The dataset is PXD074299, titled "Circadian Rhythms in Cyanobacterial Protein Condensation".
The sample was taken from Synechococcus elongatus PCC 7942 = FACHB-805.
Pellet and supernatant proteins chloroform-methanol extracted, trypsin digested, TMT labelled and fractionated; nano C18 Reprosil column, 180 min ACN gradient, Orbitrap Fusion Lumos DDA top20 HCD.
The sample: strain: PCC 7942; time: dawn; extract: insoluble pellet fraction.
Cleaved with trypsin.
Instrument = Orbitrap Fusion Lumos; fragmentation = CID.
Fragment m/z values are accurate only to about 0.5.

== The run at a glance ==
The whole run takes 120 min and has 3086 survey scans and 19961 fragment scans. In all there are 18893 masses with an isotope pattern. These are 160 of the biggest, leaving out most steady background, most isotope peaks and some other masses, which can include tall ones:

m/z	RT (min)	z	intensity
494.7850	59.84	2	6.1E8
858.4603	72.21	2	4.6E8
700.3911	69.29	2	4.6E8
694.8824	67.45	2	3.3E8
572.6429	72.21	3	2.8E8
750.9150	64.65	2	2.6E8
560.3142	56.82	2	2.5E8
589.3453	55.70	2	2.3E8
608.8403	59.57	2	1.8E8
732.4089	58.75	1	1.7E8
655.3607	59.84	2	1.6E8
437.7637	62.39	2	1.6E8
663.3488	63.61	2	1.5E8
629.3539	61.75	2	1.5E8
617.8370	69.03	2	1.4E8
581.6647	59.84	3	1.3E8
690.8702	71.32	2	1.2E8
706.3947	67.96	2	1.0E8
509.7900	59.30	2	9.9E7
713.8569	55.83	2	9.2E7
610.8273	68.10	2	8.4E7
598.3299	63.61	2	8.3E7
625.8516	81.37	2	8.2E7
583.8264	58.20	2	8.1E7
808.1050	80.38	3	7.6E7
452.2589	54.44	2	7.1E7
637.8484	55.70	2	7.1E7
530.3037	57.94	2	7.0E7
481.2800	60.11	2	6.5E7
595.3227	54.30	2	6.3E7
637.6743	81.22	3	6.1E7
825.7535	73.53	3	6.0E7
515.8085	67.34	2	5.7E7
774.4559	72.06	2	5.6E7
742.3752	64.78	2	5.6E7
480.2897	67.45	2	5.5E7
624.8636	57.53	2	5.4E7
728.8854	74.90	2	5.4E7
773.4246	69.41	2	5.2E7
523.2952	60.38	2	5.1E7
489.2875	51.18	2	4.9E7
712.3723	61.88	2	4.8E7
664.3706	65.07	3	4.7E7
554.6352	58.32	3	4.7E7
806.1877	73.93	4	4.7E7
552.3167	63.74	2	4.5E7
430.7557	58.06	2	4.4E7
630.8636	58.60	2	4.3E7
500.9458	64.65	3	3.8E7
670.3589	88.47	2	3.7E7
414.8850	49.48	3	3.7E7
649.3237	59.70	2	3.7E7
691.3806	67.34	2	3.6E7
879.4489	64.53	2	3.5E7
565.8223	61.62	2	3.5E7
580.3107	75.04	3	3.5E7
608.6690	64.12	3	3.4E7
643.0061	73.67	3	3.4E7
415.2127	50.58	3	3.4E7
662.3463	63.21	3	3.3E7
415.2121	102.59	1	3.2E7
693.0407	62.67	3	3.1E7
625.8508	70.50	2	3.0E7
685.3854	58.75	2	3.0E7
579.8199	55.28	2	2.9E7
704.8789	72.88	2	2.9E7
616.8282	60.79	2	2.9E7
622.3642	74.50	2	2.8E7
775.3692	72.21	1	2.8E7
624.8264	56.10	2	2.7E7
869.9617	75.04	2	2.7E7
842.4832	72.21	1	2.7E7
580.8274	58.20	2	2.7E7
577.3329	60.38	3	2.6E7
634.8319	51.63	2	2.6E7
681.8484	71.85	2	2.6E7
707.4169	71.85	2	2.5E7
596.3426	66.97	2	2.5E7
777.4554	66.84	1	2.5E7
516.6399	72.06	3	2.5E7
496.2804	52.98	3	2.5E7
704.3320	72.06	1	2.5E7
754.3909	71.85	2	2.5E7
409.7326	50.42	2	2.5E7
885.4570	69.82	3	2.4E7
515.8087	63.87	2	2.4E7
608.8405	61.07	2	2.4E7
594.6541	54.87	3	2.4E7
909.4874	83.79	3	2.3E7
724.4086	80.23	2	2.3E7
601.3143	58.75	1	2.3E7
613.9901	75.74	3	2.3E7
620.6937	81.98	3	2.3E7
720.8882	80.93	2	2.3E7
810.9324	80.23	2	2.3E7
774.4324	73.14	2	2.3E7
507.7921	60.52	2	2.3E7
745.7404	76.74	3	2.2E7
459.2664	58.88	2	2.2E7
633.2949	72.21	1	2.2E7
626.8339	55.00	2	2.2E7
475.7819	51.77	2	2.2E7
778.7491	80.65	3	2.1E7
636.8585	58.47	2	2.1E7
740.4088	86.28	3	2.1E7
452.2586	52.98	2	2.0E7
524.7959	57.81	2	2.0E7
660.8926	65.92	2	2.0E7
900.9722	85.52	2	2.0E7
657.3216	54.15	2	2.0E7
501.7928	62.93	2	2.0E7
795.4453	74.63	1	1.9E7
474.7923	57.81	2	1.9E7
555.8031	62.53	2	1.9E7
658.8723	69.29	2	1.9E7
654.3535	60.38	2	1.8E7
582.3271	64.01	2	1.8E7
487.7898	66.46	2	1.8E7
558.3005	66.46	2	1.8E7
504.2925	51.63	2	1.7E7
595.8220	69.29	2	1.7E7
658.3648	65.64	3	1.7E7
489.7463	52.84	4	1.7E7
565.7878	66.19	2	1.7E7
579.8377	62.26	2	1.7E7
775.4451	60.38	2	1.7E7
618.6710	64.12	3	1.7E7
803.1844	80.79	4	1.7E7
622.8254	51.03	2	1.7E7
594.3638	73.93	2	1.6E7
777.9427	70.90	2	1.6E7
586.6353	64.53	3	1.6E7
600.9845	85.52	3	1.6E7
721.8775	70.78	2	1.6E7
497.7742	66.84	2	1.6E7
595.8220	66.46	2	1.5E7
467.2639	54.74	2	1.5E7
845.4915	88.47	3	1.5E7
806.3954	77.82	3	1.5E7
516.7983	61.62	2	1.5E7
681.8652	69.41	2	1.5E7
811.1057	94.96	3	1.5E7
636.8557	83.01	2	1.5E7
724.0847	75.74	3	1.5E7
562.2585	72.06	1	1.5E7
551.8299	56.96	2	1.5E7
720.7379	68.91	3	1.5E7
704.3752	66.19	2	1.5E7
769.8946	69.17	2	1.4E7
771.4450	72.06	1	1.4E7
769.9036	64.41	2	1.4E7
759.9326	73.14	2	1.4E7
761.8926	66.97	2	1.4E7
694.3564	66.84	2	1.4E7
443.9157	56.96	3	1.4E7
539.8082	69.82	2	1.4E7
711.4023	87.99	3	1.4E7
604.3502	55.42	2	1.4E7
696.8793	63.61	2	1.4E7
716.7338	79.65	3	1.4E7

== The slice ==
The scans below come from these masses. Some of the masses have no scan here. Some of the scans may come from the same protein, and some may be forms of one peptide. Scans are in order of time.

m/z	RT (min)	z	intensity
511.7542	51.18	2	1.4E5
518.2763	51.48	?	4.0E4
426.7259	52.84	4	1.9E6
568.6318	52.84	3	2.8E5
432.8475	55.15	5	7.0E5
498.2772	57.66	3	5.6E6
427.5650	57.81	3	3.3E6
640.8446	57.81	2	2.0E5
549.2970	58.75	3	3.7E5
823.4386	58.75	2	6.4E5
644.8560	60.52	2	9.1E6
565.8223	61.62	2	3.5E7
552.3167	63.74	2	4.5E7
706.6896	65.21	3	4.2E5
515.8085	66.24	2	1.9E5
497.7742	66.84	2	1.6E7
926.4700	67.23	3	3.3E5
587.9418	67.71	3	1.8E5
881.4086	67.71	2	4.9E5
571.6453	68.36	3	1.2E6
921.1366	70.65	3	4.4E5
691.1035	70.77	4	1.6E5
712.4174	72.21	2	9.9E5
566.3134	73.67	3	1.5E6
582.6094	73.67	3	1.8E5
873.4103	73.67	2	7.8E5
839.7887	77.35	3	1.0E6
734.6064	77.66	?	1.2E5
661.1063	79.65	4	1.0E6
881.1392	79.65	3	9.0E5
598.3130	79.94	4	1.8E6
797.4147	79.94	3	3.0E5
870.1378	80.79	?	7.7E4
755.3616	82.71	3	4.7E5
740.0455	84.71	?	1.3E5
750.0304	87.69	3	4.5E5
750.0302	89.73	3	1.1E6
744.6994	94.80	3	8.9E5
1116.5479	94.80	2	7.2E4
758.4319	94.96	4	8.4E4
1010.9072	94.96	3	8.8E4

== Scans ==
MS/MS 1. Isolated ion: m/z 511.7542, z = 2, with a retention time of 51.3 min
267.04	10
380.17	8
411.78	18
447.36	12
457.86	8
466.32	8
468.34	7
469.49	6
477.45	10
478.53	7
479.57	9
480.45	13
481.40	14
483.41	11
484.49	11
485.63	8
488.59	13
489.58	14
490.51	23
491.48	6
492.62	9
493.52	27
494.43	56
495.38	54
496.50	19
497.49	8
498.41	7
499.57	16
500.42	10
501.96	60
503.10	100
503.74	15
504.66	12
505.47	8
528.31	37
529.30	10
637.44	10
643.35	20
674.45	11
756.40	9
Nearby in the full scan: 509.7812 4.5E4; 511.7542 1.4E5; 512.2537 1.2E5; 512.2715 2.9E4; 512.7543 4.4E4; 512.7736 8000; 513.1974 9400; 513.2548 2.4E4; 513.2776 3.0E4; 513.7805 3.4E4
Sequence: (ac)-SHLDPQQR (very likely, 95%)
Source protein: DUF3493 domain-containing protein (Synpcc7942_2018, Q31LM1)
What each peak is:
267.04,b2
380.17,b3
447.36,y7++
503.10,p-H2O++
528.31,y4
529.30,y4 13C
643.35,y5
756.40,y6

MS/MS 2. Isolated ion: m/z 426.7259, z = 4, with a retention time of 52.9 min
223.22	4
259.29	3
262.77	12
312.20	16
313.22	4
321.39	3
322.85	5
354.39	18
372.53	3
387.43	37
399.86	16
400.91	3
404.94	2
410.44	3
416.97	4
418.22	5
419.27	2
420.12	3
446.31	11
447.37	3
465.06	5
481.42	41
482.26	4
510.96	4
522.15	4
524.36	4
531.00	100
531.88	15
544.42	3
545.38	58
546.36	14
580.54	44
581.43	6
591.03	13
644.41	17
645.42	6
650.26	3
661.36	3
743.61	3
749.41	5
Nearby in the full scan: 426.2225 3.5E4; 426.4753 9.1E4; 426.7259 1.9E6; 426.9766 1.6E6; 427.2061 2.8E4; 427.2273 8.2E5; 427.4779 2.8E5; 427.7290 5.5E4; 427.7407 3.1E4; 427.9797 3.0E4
Sequence: (tmt)-ESVVVYHHPDHR (near certain, 99%)
Source protein: Ferredoxin-thioredoxin reductase, variable chain (ftrV, P24018)
What each peak is:
262.77,y4++
312.20,y2
354.39,y8+++
387.43,y9+++
399.86,y6++
418.22,a2
446.31,b2
447.37,b2 13C
481.42,y7++
524.36,y4
531.00,y8++
545.38,b3
546.36,b3 13C
580.54,y9++
591.03,b8++
644.41,b4
645.42,b4 13C
661.36,y5
743.61,b5

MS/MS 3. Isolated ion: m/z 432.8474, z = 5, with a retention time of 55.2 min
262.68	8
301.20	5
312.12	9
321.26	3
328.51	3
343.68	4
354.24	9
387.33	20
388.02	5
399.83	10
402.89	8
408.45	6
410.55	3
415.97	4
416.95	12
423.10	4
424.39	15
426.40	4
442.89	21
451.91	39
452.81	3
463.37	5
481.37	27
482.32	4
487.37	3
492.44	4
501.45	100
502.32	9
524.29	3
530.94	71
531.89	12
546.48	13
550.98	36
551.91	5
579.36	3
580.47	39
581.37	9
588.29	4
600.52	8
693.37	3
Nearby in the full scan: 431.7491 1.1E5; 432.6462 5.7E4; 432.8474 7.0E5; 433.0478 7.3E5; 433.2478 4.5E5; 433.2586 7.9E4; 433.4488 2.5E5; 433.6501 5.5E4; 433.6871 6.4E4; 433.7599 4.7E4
Relative to scan 2, this peptide measures about 456.33 Da heavier. Recurring here: that scan's y4, y4++, y6++, y7++, y8++, y8+++, y9++ and y9+++.
Sequence: (tmt)-VK(tmt)ESVVVYHHPDHR (near certain, 99%)
Source protein: Ferredoxin-thioredoxin reductase, variable chain (ftrV, P24018)
What each peak is:
262.68,y4++
301.20,a1
312.12,y2
354.24,y8+++
387.33,y9+++
399.83,y6++
451.91,b4++
481.37,y7++
501.45,b5++
524.29,y4
530.94,y8++
546.48,b10+++
550.98,b6++
580.47,y9++
600.52,b7++

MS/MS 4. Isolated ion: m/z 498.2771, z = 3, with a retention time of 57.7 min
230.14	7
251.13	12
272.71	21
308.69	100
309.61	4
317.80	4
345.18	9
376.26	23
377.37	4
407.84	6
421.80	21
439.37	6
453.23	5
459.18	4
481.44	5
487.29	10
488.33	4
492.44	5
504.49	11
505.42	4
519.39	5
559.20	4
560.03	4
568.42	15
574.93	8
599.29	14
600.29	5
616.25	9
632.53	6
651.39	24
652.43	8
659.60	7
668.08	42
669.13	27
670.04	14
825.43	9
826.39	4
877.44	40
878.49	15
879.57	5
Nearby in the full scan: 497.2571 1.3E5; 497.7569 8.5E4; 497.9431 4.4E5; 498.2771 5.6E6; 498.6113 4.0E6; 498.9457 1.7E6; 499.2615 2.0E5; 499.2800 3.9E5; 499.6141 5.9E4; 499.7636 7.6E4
Sequence: (tmt)-DRDPEFQK(tmt) (near certain, 99%)
Source protein: Ferrochelatase (hemH, Q31S00)
What each peak is:
251.13,b2++
308.69,b3++
345.18,b1
376.26,y1
377.37,y1 13C
421.80,b5++
439.37,y5++
487.29,y2-NH3
488.33,y2-NH3 13C
504.49,y2
505.42,y2 13C
559.20,b7++
574.93,y7++
599.29,b3-NH3
600.29,b3-NH3 13C
616.25,b3
651.39,y3
652.43,y3 13C
877.44,y5
878.49,y5 13C

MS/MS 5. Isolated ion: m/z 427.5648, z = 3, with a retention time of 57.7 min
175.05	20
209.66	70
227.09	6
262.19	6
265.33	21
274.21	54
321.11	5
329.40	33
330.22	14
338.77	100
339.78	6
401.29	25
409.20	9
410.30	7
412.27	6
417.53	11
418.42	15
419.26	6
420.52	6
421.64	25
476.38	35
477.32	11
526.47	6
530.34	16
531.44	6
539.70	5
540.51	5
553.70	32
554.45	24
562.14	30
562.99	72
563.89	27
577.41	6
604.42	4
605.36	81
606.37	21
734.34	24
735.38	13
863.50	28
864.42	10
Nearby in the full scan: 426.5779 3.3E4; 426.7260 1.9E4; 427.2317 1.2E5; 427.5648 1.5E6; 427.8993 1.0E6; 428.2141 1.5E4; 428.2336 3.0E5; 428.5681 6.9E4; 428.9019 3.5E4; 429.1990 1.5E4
Sequence: (tmt)-VFEEESRR (near certain, 99%)
Source protein: GMP synthase [glutamine-hydrolyzing] (guaA, Q5N2F8)
What each peak is:
175.05,y1
209.66,y3++
265.33,y4-H2O++
274.21,y4++
329.40,b1
338.77,y5++
401.29,y3-NH3
418.42,y3
419.26,y3 13C
421.64,p-H2O+++
476.38,b2
477.32,b2 13C
530.34,y4-NH3
531.44,y4-NH3 13C
553.70,b7++
577.41,a3
605.36,b3
606.37,b3 13C
734.34,b4
735.38,b4 13C
863.50,b5
864.42,b5 13C

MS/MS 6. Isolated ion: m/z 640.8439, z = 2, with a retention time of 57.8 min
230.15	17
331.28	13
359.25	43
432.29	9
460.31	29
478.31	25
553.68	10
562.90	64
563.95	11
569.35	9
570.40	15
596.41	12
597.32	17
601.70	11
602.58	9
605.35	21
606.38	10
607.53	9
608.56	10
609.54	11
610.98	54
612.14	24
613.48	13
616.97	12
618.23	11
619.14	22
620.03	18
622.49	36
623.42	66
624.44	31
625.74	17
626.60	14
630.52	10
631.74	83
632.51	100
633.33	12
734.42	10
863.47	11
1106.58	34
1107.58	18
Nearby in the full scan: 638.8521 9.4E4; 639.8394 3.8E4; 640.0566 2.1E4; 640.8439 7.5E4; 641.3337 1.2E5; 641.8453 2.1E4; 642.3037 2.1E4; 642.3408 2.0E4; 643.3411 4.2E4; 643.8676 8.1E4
Same neutral mass as scan 5, in a different charge state and at about the same time. Recurring here: scan 5's b3, b4 and b5.
Sequence: (tmt)-VFEEESRR (near certain, 99%)
Source protein: GMP synthase [glutamine-hydrolyzing] (guaA, Q5N2F8)
What each peak is:
331.28,y2
605.35,b3
606.38,b3 13C
631.74,p-H2O++
734.42,b4
863.47,b5
1106.58,b7
1107.58,b7 13C

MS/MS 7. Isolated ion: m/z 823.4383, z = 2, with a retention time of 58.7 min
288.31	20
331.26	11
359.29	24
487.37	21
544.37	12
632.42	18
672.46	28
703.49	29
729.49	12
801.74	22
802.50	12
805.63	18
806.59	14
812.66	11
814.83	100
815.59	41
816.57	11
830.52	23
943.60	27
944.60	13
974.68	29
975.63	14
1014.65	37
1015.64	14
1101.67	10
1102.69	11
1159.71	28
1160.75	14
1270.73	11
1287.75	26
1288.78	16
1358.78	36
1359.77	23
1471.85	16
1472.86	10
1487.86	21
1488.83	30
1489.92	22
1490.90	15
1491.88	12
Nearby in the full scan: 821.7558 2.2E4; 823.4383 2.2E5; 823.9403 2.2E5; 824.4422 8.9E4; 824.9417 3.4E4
Sequence: (tmt)-EQGQGTIASQELR (near certain, 99%)
Source protein: Magnesium transporter MgtE (Synpcc7942_1269, Q31NS0)
What each peak is:
288.31,y2
331.26,a1
359.29,b1
487.37,b2
544.37,b3
632.42,y5
672.46,b4
703.49,y6
729.49,b5
814.83,p-H2O++
816.57,y7
830.52,b6
943.60,b7
944.60,b7 13C
974.68,y9
975.63,y9 13C
1014.65,b8
1015.64,b8 13C
1101.67,b9
1102.69,y10
1159.71,y11
1160.75,y11 13C
1270.73,y12-NH3
1287.75,y12
1288.78,y12 13C
1358.78,b11
1359.77,b11 13C
1471.85,b12
1472.86,b12 13C

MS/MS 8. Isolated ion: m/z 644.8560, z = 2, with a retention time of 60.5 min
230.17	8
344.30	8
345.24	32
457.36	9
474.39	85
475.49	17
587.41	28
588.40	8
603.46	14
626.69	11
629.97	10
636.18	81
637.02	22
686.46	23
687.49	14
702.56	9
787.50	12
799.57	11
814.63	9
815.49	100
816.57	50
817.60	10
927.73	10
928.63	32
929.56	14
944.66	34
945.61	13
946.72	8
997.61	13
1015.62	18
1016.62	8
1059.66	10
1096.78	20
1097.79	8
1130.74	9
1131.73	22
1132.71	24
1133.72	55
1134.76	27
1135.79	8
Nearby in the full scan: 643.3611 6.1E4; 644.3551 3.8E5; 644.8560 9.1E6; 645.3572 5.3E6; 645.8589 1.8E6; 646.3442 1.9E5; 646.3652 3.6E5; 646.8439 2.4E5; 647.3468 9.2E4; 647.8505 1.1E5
Sequence: (tmt)-DQNVELSVR (near certain, 99%)
Source protein: Large ribosomal subunit protein uL4 (rplD, Q31L08)
What each peak is:
344.30,y3-NH3
345.24,b1
457.36,y4-NH3
474.39,y4
475.49,y4 13C
587.41,b3
588.40,b3 13C
603.46,y5
636.18,p-H2O++
686.46,b4
702.56,y6
787.50,a5
799.57,y7-NH3
815.49,b5
816.57,y7
817.60,y7 13C
928.63,b6
929.56,b6 13C
944.66,y8
945.61,y8 13C
997.61,b7-H2O
1015.62,b7
1016.62,b7 13C

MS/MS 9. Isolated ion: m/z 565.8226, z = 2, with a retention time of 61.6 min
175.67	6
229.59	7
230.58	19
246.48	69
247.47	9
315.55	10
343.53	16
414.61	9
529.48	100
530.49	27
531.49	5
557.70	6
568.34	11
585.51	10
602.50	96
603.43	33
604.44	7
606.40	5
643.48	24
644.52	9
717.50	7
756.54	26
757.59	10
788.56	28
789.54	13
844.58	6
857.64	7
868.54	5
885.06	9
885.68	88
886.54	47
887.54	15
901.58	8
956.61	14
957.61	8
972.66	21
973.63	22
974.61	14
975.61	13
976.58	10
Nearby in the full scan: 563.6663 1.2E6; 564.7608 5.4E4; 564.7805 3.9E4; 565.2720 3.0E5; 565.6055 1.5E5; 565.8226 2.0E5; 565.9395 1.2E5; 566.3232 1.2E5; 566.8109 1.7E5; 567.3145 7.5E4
Sequence: (tmt)-IADNLEAR (near certain, 99%)
Source protein: Large-conductance mechanosensitive channel (mscL, Q31LP8)
What each peak is:
246.48,y2
315.55,a1
343.53,b1
414.61,b2
529.48,b3
530.49,b3 13C
557.70,p-NH3++
585.51,y5-NH3
602.50,y5
603.43,y5 13C
643.48,b4
644.52,b4 13C
717.50,y6
756.54,b5
757.59,b5 13C
788.56,y7
789.54,y7 13C
857.64,a6
868.54,b6-NH3
885.68,b6
886.54,b6 13C
956.61,b7
957.61,b7 13C

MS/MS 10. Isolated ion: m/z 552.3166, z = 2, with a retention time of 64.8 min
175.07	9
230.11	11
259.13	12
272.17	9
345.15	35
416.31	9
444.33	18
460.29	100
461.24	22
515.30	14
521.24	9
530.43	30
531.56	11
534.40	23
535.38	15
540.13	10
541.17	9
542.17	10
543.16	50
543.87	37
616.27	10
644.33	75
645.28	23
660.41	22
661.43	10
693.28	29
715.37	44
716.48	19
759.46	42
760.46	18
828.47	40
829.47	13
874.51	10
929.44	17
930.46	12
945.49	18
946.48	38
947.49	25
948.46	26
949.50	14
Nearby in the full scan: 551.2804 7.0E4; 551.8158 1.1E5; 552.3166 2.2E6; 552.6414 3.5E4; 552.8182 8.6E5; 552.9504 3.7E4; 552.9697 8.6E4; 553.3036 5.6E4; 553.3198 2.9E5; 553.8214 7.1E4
Sequence: (tmt)-DVAEALTR (near certain, 99%)
Source protein: Large ribosomal subunit protein uL4 (rplD, Q31L08)
What each peak is:
175.07,y1
259.13,y2-NH3
345.15,b1
416.31,a2
444.33,b2
460.29,y4
461.24,y4 13C
515.30,b3
543.16,p-H2O++
644.33,b4
645.28,b4 13C
660.41,y6
661.43,y6 13C
715.37,b5
716.48,b5 13C
759.46,y7
760.46,y7 13C
828.47,b6
829.47,b6 13C
929.44,b7
930.46,b7 13C

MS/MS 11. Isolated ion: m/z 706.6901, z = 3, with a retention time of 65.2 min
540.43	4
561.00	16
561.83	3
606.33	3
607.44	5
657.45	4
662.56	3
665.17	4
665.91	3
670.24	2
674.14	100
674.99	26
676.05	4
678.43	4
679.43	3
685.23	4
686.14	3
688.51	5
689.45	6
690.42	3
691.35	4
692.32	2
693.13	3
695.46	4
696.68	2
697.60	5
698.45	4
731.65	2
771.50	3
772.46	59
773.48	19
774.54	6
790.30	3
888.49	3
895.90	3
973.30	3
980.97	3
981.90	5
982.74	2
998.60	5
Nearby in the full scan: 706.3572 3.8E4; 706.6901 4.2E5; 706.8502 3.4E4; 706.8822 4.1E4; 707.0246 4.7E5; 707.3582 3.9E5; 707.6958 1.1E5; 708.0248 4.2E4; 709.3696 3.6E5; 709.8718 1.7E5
Sequence: (tmt)-INAEDPEYNFRPNPGR (very likely, 90%)
Source protein: Biotin carboxylase (accC, Q54755)
What each peak is:
540.43,y5
561.00,y9++
657.45,b4
674.14,y11++
772.46,b5
773.48,b5 13C
998.60,b7

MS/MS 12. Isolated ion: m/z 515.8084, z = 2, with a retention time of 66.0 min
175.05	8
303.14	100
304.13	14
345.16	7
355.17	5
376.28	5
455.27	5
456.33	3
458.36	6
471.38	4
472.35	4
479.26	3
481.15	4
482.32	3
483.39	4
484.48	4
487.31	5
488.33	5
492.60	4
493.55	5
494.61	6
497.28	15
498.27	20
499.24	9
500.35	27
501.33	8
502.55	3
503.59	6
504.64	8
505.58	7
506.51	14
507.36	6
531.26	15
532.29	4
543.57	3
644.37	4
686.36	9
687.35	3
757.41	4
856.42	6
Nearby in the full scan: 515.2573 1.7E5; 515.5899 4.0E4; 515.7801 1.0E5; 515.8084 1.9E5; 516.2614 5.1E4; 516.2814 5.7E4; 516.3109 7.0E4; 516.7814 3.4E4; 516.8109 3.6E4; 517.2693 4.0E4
Sequence: (tmt)-DADLIVR (near certain, 98%)
Source protein: GMP synthase [glutamine-hydrolyzing] (guaA, Q5N2F8)
What each peak is:
175.05,y1
345.16,b1
483.39,y4-NH3
500.35,y4
501.33,y4 13C
506.51,p-H2O++
531.26,b3
532.29,b3 13C
644.37,b4
686.36,y6
687.35,y6 13C
757.41,b5
856.42,b6

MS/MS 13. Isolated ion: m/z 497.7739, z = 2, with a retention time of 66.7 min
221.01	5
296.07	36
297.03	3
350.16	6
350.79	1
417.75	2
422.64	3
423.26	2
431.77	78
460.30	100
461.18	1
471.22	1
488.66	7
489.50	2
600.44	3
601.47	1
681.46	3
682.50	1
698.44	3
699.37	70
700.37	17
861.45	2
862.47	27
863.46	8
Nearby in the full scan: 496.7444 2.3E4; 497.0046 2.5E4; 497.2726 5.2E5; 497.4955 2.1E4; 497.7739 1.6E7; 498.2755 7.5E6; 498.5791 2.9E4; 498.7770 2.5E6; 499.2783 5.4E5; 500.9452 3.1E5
Sequence: (tmt)-IQEVYGG (near certain, 98%)
Source protein: Large ribosomal subunit protein uL4 (rplD, Q31L08)
What each peak is:
296.07,y3
488.66,p-H2O++
600.44,b3
601.47,b3 13C
681.46,b4-H2O
699.37,b4
700.37,b4 13C
862.47,b5
863.46,b5 13C

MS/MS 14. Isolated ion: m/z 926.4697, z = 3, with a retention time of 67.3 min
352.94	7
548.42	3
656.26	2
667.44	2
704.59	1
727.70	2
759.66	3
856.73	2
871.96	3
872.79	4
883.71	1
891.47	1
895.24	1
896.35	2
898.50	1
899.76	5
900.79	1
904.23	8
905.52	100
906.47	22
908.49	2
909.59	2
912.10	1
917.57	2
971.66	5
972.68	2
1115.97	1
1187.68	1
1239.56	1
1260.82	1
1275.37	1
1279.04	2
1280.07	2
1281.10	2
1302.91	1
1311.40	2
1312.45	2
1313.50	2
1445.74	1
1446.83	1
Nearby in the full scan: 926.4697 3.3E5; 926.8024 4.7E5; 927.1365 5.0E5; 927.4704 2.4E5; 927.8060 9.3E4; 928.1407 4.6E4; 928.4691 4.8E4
Sequence: (tmt)-AGGAGLTVDC(cam)EGQPAM(ox)VVDRPYLR (very likely, 90%)
Source protein: Glycine cleavage T-protein-like (Synpcc7942_0954, Q31PN5)
What each peak is:
352.94,y5++
548.42,y4
656.26,b6
759.66,y13++
871.96,b16-H2O++
904.23,y15++
971.66,b9
972.68,b9 13C
1445.74,b13
1446.83,b13 13C

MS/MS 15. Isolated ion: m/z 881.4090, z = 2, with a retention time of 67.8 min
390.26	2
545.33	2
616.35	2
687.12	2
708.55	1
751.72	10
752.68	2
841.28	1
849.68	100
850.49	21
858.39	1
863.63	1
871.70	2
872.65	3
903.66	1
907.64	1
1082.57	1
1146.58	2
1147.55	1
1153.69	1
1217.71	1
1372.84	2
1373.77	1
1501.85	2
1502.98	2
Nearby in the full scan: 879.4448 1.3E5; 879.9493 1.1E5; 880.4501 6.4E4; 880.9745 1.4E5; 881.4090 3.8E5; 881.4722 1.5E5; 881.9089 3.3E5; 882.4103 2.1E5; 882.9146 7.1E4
Sequence: (tmt)-WEYM(ox)YQPEAGSR (very likely, 90%)
Source protein: Oxygen-dependent coproporphyrinogen-III oxidase (hemF, Q5N3S5)
What each peak is:
545.33,b2
616.35,y6
872.65,p-H2O++
1146.58,b6
1147.55,b6 13C

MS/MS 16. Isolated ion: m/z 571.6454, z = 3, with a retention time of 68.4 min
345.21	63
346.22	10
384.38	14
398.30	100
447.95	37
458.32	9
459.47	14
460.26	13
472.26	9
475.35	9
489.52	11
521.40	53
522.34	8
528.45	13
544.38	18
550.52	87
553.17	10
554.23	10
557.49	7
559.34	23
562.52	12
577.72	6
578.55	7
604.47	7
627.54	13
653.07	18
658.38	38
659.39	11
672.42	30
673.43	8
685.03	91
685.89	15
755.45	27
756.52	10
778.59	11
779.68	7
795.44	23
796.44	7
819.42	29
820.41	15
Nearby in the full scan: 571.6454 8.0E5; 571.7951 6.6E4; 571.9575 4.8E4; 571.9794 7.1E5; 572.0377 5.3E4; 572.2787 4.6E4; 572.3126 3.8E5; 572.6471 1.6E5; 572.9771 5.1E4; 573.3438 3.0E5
Sequence: (tmt)-EVAEHVM(ox)LVDLGR (near certain, 99%)
Source protein: Anthranilate synthase component 1 (Synpcc7942_1003, Q31PI6)
What each peak is:
345.21,y3
398.30,b5++
447.95,b6++
458.32,b2
521.40,b7++
528.45,y9++
559.34,y5
577.72,b8++
627.54,b9++
658.38,b4
659.39,b4 13C
672.42,y6
673.43,y6 13C
685.03,b10++
795.44,b5
796.44,b5 13C
819.42,y7
820.41,y7 13C

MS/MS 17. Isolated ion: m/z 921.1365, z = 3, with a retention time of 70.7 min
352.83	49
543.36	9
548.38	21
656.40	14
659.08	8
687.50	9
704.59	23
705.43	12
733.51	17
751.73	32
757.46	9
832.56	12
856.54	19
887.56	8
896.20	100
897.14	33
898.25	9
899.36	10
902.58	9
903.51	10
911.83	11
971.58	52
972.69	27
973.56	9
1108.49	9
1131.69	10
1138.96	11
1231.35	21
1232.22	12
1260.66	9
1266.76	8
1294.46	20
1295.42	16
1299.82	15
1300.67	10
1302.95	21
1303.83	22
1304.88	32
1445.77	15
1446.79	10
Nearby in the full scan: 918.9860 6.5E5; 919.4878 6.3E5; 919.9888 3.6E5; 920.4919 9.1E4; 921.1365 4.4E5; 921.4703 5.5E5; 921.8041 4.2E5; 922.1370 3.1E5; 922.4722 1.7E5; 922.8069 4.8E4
Compared with scan 14, this peptide measures about 16.00 Da lighter. Shared peaks include scan 14's b6, b9, b13, y4 and y5++. Shifted by that mass, divided by the ion's charge: scan 14's y13++ to 751.73, y15++ to 896.20.
Sequence: (tmt)-AGGAGLTVDC(cam)EGQPAMVVDRPYLR (near certain, 99%)
Source protein: Glycine cleavage T-protein-like (Synpcc7942_0954, Q31PN5)
What each peak is:
352.83,y5++
543.36,b5
548.38,y4
656.40,b6
659.08,y11++
687.50,y5-NH3
704.59,y5
705.43,y5 13C
751.73,y13++
757.46,b7
856.54,b8
896.20,y15++
971.58,b9
972.69,b9 13C
1131.69,b10 or y9-NH3
1138.96,y20++
1231.35,y23++
1260.66,b11
1294.46,b23++
1445.77,b13
1446.79,b13 13C

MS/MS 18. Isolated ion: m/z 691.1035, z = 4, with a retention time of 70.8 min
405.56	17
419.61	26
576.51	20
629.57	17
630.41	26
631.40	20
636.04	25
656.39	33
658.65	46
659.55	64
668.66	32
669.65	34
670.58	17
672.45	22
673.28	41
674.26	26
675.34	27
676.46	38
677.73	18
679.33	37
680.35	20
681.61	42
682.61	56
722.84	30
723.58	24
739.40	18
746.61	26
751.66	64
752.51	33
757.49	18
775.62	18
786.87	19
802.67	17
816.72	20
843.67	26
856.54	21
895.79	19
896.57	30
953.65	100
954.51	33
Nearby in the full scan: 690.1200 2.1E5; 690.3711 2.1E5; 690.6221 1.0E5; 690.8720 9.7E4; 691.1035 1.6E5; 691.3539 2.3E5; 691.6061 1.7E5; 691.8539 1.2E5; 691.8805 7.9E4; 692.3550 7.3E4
Same neutral mass as scan 17, at another charge and at about the same time. Recurring here: that scan's b6, b7, b8 and y13++.
Sequence: (tmt)-AGGAGLTVDC(cam)EGQPAMVVDRPYLR (very likely, 90%)
Source protein: Glycine cleavage T-protein-like (Synpcc7942_0954, Q31PN5)
What each peak is:
656.39,b6
659.55,b12++
722.84,y12++
739.40,b7-H2O
751.66,y13++
757.49,b7
856.54,b8
953.65,y16++

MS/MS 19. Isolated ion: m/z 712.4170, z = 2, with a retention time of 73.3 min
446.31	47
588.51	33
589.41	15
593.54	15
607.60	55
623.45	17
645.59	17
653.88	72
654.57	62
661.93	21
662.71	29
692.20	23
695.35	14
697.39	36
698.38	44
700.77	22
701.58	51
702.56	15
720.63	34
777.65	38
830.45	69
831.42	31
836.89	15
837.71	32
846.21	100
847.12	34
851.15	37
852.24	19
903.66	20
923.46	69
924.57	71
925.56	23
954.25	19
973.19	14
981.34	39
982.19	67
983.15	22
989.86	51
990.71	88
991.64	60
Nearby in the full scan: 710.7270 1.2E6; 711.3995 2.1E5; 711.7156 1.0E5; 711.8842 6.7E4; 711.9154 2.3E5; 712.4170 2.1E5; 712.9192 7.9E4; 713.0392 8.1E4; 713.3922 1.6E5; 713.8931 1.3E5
Sequence: not identified

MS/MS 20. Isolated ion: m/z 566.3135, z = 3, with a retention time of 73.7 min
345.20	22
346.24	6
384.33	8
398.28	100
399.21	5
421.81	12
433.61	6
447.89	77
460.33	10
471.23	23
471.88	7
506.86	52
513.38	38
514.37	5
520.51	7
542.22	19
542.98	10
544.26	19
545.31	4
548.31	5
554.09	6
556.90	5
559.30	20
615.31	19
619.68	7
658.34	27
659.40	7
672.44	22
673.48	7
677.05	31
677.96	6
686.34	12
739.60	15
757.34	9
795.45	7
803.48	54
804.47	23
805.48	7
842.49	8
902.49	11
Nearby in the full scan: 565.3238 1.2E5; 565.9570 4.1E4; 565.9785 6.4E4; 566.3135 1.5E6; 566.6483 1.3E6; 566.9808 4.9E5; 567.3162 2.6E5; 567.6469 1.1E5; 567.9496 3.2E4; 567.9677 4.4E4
Relative to scan 16, the neutral mass is about 16.00 Da lighter. Recurring here: that scan's b4, b5, b5++, b6++, y3, y5 and y6. Moved by the same mass, divided by the ion's charge: scan 16's b7++ to 513.38, b10++ to 677.05, y7 to 803.48, y9++ to 520.51.
Sequence: (tmt)-EVAEHVMLVDLGR (near certain, 99%)
Source protein: Anthranilate synthase component 1 (Synpcc7942_1003, Q31PI6)
What each peak is:
345.20,y3
398.28,b5++
447.89,b6++
460.33,y4
513.38,b7++
520.51,y9++
542.22,y5-NH3
559.30,y5
658.34,b4
659.40,b4 13C
672.44,y6
673.48,y6 13C
677.05,b10++
795.45,b5
803.48,y7
804.47,y7 13C
902.49,y8

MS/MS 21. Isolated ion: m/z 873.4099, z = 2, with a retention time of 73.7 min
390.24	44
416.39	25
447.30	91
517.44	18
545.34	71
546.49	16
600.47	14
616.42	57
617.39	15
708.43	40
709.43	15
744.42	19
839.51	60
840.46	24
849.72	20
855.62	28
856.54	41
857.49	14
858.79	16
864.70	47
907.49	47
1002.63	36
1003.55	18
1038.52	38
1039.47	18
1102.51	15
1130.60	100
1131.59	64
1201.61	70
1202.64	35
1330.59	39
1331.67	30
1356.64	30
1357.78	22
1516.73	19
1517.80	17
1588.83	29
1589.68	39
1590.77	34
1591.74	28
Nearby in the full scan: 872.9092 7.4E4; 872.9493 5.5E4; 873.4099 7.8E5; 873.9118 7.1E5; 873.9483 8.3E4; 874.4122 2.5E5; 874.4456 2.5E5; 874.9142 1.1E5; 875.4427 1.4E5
Relative to scan 15, this peptide measures about 16.00 Da lighter. Recurring here: that scan's b2 and y6. Shifted by that mass: scan 15's b6 to 1130.60.
Sequence: (tmt)-WEYMYQPEAGSR (near certain, 99%)
Source protein: Oxygen-dependent coproporphyrinogen-III oxidase (hemF, Q5N3S5)
What each peak is:
390.24,y4
416.39,b1
517.44,a2
545.34,b2
546.49,b2 13C
616.42,y6
617.39,y6 13C
708.43,b3
709.43,b3 13C
744.42,y7
839.51,b4
840.46,b4 13C
864.70,p-H2O++
907.49,y8
1002.63,b5
1003.55,b5 13C
1038.52,y9
1039.47,y9 13C
1130.60,b6
1131.59,b6 13C
1201.61,y10
1202.64,y10 13C
1330.59,y11
1331.67,y11 13C
1356.64,b8
1357.78,b8 13C

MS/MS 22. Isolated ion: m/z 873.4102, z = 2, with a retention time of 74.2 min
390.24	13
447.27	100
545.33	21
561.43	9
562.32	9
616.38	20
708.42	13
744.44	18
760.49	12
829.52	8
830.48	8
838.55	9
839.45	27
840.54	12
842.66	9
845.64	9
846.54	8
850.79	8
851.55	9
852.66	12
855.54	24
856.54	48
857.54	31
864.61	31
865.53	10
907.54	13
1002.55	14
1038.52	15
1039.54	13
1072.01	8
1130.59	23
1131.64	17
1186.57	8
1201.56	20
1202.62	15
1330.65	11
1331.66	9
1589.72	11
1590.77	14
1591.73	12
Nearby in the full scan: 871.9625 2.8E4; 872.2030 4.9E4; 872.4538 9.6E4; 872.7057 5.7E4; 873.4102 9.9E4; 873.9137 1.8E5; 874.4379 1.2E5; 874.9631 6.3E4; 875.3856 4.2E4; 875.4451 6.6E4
Same precursor as scan 21 and at about the same time. Shared peaks include that scan's b6, y4, y6, y7, y8, y9, y10 and y11.
Sequence: (tmt)-WEYMYQPEAGSR (near certain, 99%)
Source protein: Oxygen-dependent coproporphyrinogen-III oxidase (hemF, Q5N3S5)
What each peak is:
390.24,y4
545.33,b2
616.38,y6
708.42,b3
744.44,y7
839.45,b4
840.54,b4 13C
864.61,p-H2O++
907.54,y8
1002.55,b5
1038.52,y9
1039.54,y9 13C
1130.59,b6
1131.64,b6 13C
1201.56,y10
1202.62,y10 13C
1330.65,y11
1331.66,y11 13C

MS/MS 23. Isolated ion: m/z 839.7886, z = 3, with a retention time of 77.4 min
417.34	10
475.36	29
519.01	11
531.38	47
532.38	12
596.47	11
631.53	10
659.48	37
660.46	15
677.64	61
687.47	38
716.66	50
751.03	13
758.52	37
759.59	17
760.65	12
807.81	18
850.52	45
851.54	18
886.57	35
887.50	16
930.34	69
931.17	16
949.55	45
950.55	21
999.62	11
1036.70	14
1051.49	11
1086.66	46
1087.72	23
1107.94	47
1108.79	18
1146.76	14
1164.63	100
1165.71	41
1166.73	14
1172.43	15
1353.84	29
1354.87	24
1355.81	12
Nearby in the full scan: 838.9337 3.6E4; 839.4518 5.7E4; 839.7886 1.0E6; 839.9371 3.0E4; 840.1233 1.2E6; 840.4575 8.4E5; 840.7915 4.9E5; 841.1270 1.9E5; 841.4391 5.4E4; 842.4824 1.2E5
Sequence: (tmt)-AADSLYVSQPAVSLQVQNLER (near certain, 99%)
Source protein: A LysR family protein (rbcR, Q99QJ5)
What each peak is:
417.34,y3
475.36,b7++
519.01,b8++
531.38,y4
532.38,y4 13C
631.53,b10++
659.48,y5
660.46,y5 13C
677.64,y12++
687.47,b5
716.66,b12++
751.03,b13-H2O++
758.52,y6
759.59,y6 13C
807.81,b14-H2O++
850.52,b6
851.54,b6 13C
886.57,y7
887.50,y7 13C
930.34,b16++
949.55,b7
950.55,b7 13C
999.62,y8
1036.70,b8
1051.49,b18++
1086.66,y9
1087.72,y9 13C
1107.94,b19++
1146.76,b9-H2O
1164.63,b9
1165.71,b9 13C
1172.43,b20++
1353.84,y12
1354.87,y12 13C

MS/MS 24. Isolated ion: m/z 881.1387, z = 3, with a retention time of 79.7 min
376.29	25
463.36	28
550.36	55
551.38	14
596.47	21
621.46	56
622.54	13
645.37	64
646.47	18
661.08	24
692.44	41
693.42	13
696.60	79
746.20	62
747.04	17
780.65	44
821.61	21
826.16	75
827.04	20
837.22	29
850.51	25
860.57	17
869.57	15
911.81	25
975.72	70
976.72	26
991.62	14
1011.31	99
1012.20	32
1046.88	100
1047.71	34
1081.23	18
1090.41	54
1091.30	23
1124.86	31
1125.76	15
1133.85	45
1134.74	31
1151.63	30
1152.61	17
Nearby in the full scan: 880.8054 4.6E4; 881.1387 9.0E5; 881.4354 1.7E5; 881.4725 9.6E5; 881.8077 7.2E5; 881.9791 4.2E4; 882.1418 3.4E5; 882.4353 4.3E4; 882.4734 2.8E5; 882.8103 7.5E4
Sequence: (tmt)-NALHVQLADEAVC(cam)IGEAASSK(tmt) (near certain, 99%)
Source protein: Biotin carboxylase (accC, Q54755)
What each peak is:
376.29,y1
463.36,y2
550.36,y3
551.38,y3 13C
596.47,b9++
621.46,y4
622.54,y4 13C
661.08,b10++
692.44,y5
693.42,y5 13C
696.60,b11++
746.20,b12++
821.61,y6
826.16,b13++
860.57,y7-H2O
975.72,b16++
991.62,y8
1011.31,b17++
1046.88,b18++
1081.23,b19-H2O++
1090.41,b19++
1133.85,b20++
1151.63,y9
1152.61,y9 13C

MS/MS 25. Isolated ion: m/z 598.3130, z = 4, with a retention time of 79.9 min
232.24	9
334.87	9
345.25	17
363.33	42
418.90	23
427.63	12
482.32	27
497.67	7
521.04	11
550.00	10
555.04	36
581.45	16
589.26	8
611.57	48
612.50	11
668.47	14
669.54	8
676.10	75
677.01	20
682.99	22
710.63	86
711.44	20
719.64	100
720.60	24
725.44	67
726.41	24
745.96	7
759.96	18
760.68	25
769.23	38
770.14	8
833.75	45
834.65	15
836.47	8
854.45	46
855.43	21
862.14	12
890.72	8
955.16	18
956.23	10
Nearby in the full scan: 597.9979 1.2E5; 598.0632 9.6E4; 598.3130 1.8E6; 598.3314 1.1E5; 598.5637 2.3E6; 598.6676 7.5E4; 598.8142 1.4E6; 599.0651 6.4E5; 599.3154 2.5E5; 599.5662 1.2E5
Sequence: (tmt)-DRPYSFLLESVEGGEHLGR (near certain, 99%)
Source protein: Anthranilate synthase component 1 (Synpcc7942_1003, Q31PI6)
What each peak is:
232.24,y2
334.87,y6++
345.25,y3 or b1
363.33,y7++
482.32,y4
521.04,y10++
555.04,b7++
581.45,b3-NH3
611.57,b8++ or y5
668.47,y6
669.54,y6 13C
676.10,b9++
682.99,y18+++ or b16+++
710.63,b10-H2O++
719.64,b10++
725.44,y7
726.41,y7 13C
759.96,b11-H2O++
769.23,b11++
833.75,b12++
836.47,y8-H2O
854.45,y8
855.43,y8 13C
862.14,b13++
890.72,b14++
955.16,b15++

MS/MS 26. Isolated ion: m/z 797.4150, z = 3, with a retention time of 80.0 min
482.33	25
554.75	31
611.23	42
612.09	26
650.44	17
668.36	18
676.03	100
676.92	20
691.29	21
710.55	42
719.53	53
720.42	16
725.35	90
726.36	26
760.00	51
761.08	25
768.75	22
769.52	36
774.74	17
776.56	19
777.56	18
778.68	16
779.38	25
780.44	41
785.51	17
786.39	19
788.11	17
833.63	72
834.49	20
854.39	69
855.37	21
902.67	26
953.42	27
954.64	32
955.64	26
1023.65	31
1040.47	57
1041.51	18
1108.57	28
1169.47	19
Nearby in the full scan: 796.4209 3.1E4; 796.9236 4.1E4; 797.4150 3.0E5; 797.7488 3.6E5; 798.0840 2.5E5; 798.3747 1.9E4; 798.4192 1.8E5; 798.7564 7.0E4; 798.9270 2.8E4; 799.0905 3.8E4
The same neutral mass as scan 25, in a different charge state and at about the same time. The peaks in common include that scan's b9++, b10++, b11++, b12++, y4, y6, y7 and y8.
Sequence: (tmt)-DRPYSFLLESVEGGEHLGR (near certain, 99%)
Source protein: Anthranilate synthase component 1 (Synpcc7942_1003, Q31PI6)
What each peak is:
482.33,y4
554.75,b7++
611.23,y5
668.36,y6
676.03,b9++
710.55,b10-H2O++
719.53,b10++
725.35,y7
726.36,y7 13C
760.00,b11-H2O++
768.75,b11++
833.63,b12++
854.39,y8
855.37,y8 13C
953.42,y9
1023.65,y18++ or b16++
1040.47,y10
1041.51,y10 13C
1108.57,b7 or b18++
1169.47,y11

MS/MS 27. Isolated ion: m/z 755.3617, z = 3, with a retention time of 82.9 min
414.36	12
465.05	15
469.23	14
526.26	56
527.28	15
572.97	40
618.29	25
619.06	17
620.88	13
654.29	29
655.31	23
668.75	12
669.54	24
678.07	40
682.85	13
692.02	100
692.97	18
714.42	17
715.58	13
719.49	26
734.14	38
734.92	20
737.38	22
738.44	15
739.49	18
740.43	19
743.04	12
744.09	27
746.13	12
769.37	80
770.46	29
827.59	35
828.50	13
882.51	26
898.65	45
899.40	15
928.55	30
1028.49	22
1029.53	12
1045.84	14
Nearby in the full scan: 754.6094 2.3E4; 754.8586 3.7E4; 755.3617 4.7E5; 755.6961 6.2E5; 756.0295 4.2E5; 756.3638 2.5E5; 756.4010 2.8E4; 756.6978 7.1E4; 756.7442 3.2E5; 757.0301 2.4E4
Sequence: (tmt)-AIGDQLTC(cam)M(ox)FIDQGFM(ox)R (near certain, 99%)
Source protein: GMP synthase [glutamine-hydrolyzing] (guaA, Q5N2F8)
What each peak is:
414.36,b2
469.23,y3
526.26,y4
527.28,y4 13C
618.29,b9++
654.29,y5
668.75,y10++
682.85,b10-H2O++
692.02,b10++
714.42,b5
719.49,y11++
739.49,b11-H2O++
769.37,y6
770.46,y6 13C
827.59,b6
828.50,b6 13C
882.51,y7
898.65,b14++
928.55,b7
1045.84,b16++

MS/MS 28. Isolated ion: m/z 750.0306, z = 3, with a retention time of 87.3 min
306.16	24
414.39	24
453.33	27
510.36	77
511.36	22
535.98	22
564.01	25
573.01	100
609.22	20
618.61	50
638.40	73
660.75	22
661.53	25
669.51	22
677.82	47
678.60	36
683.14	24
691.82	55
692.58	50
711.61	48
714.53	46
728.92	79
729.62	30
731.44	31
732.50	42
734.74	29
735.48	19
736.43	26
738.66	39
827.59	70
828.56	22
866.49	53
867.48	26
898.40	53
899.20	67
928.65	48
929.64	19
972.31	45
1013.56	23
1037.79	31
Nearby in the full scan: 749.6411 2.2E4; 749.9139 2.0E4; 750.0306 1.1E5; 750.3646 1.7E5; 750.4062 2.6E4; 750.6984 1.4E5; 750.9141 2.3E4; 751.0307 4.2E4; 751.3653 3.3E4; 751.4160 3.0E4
Against scan 27, this peptide measures about 15.99 Da lighter. The peaks in common include that scan's b2, b5, b6, b7, b9++, b10++ and b14++. Moved by the same mass, divided by the ion's charge: scan 27's b16++ to 1037.79, y3 to 453.33, y4 to 510.36, y5 to 638.40, y7 to 866.49.
Sequence: (tmt)-AIGDQLTC(cam)M(ox)FIDQGFMR (near certain, 99%)
Source protein: GMP synthase [glutamine-hydrolyzing] (guaA, Q5N2F8)
What each peak is:
306.16,y2
414.39,b2
453.33,y3
510.36,y4
511.36,y4 13C
535.98,b8-H2O++
618.61,b9++
638.40,y5
660.75,y10++
683.14,b10-H2O++
691.82,b10++
711.61,y11++
714.53,b5
735.48,y6-H2O
736.43,y6-NH3
827.59,b6
828.56,b6 13C
866.49,y7
867.48,y7 13C
898.40,b14++
928.65,b7
929.64,b7 13C
972.31,b15++
1013.56,y8
1037.79,b16++

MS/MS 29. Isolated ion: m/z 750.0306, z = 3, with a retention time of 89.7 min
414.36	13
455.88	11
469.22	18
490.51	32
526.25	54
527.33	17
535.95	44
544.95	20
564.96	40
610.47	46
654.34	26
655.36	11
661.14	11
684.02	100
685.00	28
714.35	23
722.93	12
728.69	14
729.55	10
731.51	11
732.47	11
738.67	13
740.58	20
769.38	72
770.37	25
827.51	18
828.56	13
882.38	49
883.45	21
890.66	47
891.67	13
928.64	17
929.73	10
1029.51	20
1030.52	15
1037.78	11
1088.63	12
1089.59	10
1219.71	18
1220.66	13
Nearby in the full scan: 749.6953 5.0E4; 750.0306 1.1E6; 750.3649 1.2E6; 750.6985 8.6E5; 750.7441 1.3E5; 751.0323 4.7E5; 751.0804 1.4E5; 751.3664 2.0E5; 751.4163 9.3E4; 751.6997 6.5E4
The same precursor as scan 28, but 2 min later. A modification may sit on another residue here, which would move the fragments between the two sites. Shared peaks include that scan's b2, b5, b6, b7, b16++ and y10++.
Sequence: (tmt)-AIGDQLTC(cam)MFIDQGFM(ox)R (near certain, 99%)
Source protein: GMP synthase [glutamine-hydrolyzing] (guaA, Q5N2F8)
What each peak is:
414.36,b2
469.22,y3
526.25,y4
527.33,y4 13C
535.95,b8-H2O++
544.95,b8++
610.47,b9++
654.34,y5
655.36,y5 13C
661.14,y10++
684.02,b10++
714.35,b5
731.51,b11-H2O++
740.58,b11++
769.38,y6
770.37,y6 13C
827.51,b6
828.56,b6 13C
882.38,y7
883.45,y7 13C
890.66,b14++
928.64,b7
929.73,b7 13C
1029.51,y8
1030.52,y8 13C
1037.78,b16++
1088.63,b8
1089.59,b8 13C
1219.71,b9
1220.66,b9 13C

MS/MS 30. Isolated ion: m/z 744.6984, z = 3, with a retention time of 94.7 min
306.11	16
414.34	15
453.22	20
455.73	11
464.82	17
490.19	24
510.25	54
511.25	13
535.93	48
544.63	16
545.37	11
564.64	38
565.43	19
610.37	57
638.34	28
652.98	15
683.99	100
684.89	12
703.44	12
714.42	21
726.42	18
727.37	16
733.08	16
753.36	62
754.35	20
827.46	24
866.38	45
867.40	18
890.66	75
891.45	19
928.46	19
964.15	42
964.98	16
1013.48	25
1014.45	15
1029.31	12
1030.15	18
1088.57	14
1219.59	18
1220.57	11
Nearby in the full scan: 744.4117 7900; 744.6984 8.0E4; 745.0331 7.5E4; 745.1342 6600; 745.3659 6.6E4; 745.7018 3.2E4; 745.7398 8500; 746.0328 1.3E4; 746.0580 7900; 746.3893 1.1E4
Relative to scan 28, this peptide measures about 16.00 Da lighter. Shared peaks include scan 28's b6, b7, y2, y3, y4, y5, y7 and y8. Shifted by that mass, divided by the ion's charge: scan 28's b9++ to 610.37, b10++ to 683.99, b14++ to 890.66, b15++ to 964.15, y10++ to 652.98.
Sequence: (tmt)-AIGDQLTC(cam)MFIDQGFMR (near certain, 99%)
Source protein: GMP synthase [glutamine-hydrolyzing] (guaA, Q5N2F8)
What each peak is:
306.11,y2
414.34,b2
453.22,y3
464.82,b7++
510.25,y4
511.25,y4 13C
535.93,b8-H2O++
544.63,b8++
610.37,b9++
638.34,y5
652.98,y10++
683.99,b10++
703.44,y11++
714.42,b5
753.36,y6
754.35,y6 13C
827.46,b6
866.38,y7
867.40,y7 13C
890.66,b14++
928.46,b7
964.15,b15++
1013.48,y8
1014.45,y8 13C
1088.57,b8
1219.59,b9
1220.57,b9 13C

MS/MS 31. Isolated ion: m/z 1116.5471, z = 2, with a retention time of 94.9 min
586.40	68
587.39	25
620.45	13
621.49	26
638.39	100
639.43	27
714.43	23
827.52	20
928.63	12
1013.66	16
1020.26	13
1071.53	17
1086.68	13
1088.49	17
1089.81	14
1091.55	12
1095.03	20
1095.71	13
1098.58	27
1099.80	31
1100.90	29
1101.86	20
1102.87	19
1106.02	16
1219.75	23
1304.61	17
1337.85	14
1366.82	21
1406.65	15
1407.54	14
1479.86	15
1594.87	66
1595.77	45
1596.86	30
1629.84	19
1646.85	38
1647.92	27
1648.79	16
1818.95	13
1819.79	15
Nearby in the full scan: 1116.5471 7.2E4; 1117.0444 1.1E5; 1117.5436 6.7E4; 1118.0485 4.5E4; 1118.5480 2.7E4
Same neutral mass as scan 30, in a different charge state and at about the same time. Recurring here: scan 30's b5, b6, b7, b8, b9, y5 and y8.
Sequence: (tmt)-AIGDQLTC(cam)MFIDQGFMR (near certain, 99%)
Source protein: GMP synthase [glutamine-hydrolyzing] (guaA, Q5N2F8)
What each peak is:
586.40,b4
587.39,b4 13C
620.45,y5-H2O
638.39,y5
639.43,y5 13C
714.43,b5
827.52,b6
928.63,b7
1013.66,y8
1071.53,b8-NH3
1088.49,b8
1219.75,b9
1304.61,y10
1366.82,b10
1479.86,b11
1594.87,b12
1595.77,b12 13C
1629.84,y13-NH3
1646.85,y13
1647.92,y13 13C
1818.95,y15
1819.79,y15 13C

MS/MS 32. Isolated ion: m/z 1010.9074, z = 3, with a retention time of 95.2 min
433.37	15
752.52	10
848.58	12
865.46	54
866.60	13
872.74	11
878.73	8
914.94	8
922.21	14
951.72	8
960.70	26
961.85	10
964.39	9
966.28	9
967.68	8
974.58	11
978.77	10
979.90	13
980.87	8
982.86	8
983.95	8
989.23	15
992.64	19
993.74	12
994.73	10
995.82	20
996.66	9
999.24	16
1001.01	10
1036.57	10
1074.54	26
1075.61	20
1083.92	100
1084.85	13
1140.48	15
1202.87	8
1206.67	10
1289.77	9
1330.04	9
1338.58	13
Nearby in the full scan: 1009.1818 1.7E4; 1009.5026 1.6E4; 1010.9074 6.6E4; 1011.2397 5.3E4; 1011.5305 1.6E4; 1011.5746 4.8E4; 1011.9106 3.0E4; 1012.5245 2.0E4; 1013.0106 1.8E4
Sequence: LNQPEVAIPLLVQVVQSQNPTTDLGK(tmt) (very likely, 90%)
Source protein: Uncharacterized protein SEE0036 (SEE0036, Q8KPQ8)
What each peak is:
433.37,y2
752.52,b7
865.46,b8
866.60,b8 13C
872.74,y14++
914.94,b17++
922.21,y15++
960.70,y7
961.85,y7 13C
978.77,y16++
1036.57,b19++
1074.54,y8
1083.92,y18++
1140.48,y19++
1202.87,y9
1289.77,y10 or y22++
1338.58,y23++

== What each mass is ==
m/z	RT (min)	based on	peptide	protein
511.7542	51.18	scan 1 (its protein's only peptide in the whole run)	(ac)-SHLDPQQR	DUF3493 domain-containing protein (Q31LM1) (rests on one peptide)
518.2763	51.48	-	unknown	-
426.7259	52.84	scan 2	(tmt)-ESVVVYHHPDHR	ftrV
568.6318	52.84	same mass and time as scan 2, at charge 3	(tmt)-ESVVVYHHPDHR	ftrV
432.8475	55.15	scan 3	(tmt)-VK(tmt)ESVVVYHHPDHR	ftrV
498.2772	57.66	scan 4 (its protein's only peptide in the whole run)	(tmt)-DRDPEFQK(tmt)	hemH (rests on one peptide)
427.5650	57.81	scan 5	(tmt)-VFEEESRR	guaA
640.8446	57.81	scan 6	(tmt)-VFEEESRR	guaA
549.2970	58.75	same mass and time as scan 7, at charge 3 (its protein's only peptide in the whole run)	(tmt)-EQGQGTIASQELR	Magnesium transporter MgtE (Q31NS0) (rests on one peptide)
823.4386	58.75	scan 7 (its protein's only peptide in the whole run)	(tmt)-EQGQGTIASQELR	Magnesium transporter MgtE (Q31NS0) (rests on one peptide)
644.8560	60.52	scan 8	(tmt)-DQNVELSVR	rplD
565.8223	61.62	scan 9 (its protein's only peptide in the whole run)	(tmt)-IADNLEAR	mscL (rests on one peptide)
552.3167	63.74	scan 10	(tmt)-DVAEALTR	rplD
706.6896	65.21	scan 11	(tmt)-INAEDPEYNFRPNPGR	accC
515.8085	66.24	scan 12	(tmt)-DADLIVR	guaA
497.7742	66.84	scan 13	(tmt)-IQEVYGG	rplD
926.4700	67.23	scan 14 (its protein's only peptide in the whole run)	(tmt)-AGGAGLTVDC(cam)EGQPAM(ox)VVDRPYLR	Glycine cleavage T-protein-like (Q31PN5) (rests on one peptide)
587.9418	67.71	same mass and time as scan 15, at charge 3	(tmt)-WEYM(ox)YQPEAGSR	hemF
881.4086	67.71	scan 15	(tmt)-WEYM(ox)YQPEAGSR	hemF
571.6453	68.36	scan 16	(tmt)-EVAEHVM(ox)LVDLGR	Anthranilate synthase component 1 (Q31PI6)
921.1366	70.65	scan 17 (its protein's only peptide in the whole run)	(tmt)-AGGAGLTVDC(cam)EGQPAMVVDRPYLR	Glycine cleavage T-protein-like (Q31PN5) (rests on one peptide)
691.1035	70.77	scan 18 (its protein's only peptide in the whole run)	(tmt)-AGGAGLTVDC(cam)EGQPAMVVDRPYLR	Glycine cleavage T-protein-like (Q31PN5) (rests on one peptide)
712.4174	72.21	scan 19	unknown	-
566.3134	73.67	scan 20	(tmt)-EVAEHVMLVDLGR	Anthranilate synthase component 1 (Q31PI6)
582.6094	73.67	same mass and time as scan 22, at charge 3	(tmt)-WEYMYQPEAGSR	hemF
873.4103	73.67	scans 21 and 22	(tmt)-WEYMYQPEAGSR	hemF
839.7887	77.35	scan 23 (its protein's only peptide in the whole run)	(tmt)-AADSLYVSQPAVSLQVQNLER	rbcR (rests on one peptide)
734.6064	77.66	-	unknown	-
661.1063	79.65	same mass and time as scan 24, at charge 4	(tmt)-NALHVQLADEAVC(cam)IGEAASSK(tmt)	accC
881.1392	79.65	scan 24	(tmt)-NALHVQLADEAVC(cam)IGEAASSK(tmt)	accC
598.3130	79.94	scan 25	(tmt)-DRPYSFLLESVEGGEHLGR	Anthranilate synthase component 1 (Q31PI6)
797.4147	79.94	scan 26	(tmt)-DRPYSFLLESVEGGEHLGR	Anthranilate synthase component 1 (Q31PI6)
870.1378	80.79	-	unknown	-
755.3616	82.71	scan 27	(tmt)-AIGDQLTC(cam)M(ox)FIDQGFM(ox)R	guaA
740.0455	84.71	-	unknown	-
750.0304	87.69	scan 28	(tmt)-AIGDQLTC(cam)M(ox)FIDQGFMR	guaA
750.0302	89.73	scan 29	(tmt)-AIGDQLTC(cam)MFIDQGFM(ox)R	guaA
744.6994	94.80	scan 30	(tmt)-AIGDQLTC(cam)MFIDQGFMR	guaA
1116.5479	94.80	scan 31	(tmt)-AIGDQLTC(cam)MFIDQGFMR	guaA
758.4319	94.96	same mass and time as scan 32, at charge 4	LNQPEVAIPLLVQVVQSQNPTTDLGK(tmt)	Uncharacterized protein SEE0036 (Q8KPQ8)
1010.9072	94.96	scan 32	LNQPEVAIPLLVQVVQSQNPTTDLGK(tmt)	Uncharacterized protein SEE0036 (Q8KPQ8)

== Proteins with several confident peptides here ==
- Scans 2 and 3: 2 peptides of Ferredoxin-thioredoxin reductase, variable chain (ftrV, P24018). These scans cover residues 9-22 of its 73 residues.
- Scans 5, 6, 12, 27, 28, 29, 30 and 31: 3 peptides of GMP synthase [glutamine-hydrolyzing] (guaA, Q5N2F8). These scans cover residues 253-269, 321-328 and 435-441 of its 534 residues.
- Scans 8, 10 and 13: 3 peptides of Large ribosomal subunit protein uL4 (rplD, Q31L08). These scans cover residues 138-145, 162-170 and 204-210 of its 210 residues.
- Scans 11 and 24: 2 peptides of Biotin carboxylase (accC, Q54755). These scans cover residues 39-59 and 340-355 of its 453 residues.
- Scans 16, 20, 25 and 26: 2 peptides of Anthranilate synthase component 1 (Synpcc7942_1003, Q31PI6). These scans cover residues 42-60 and 348-360 of its 517 residues.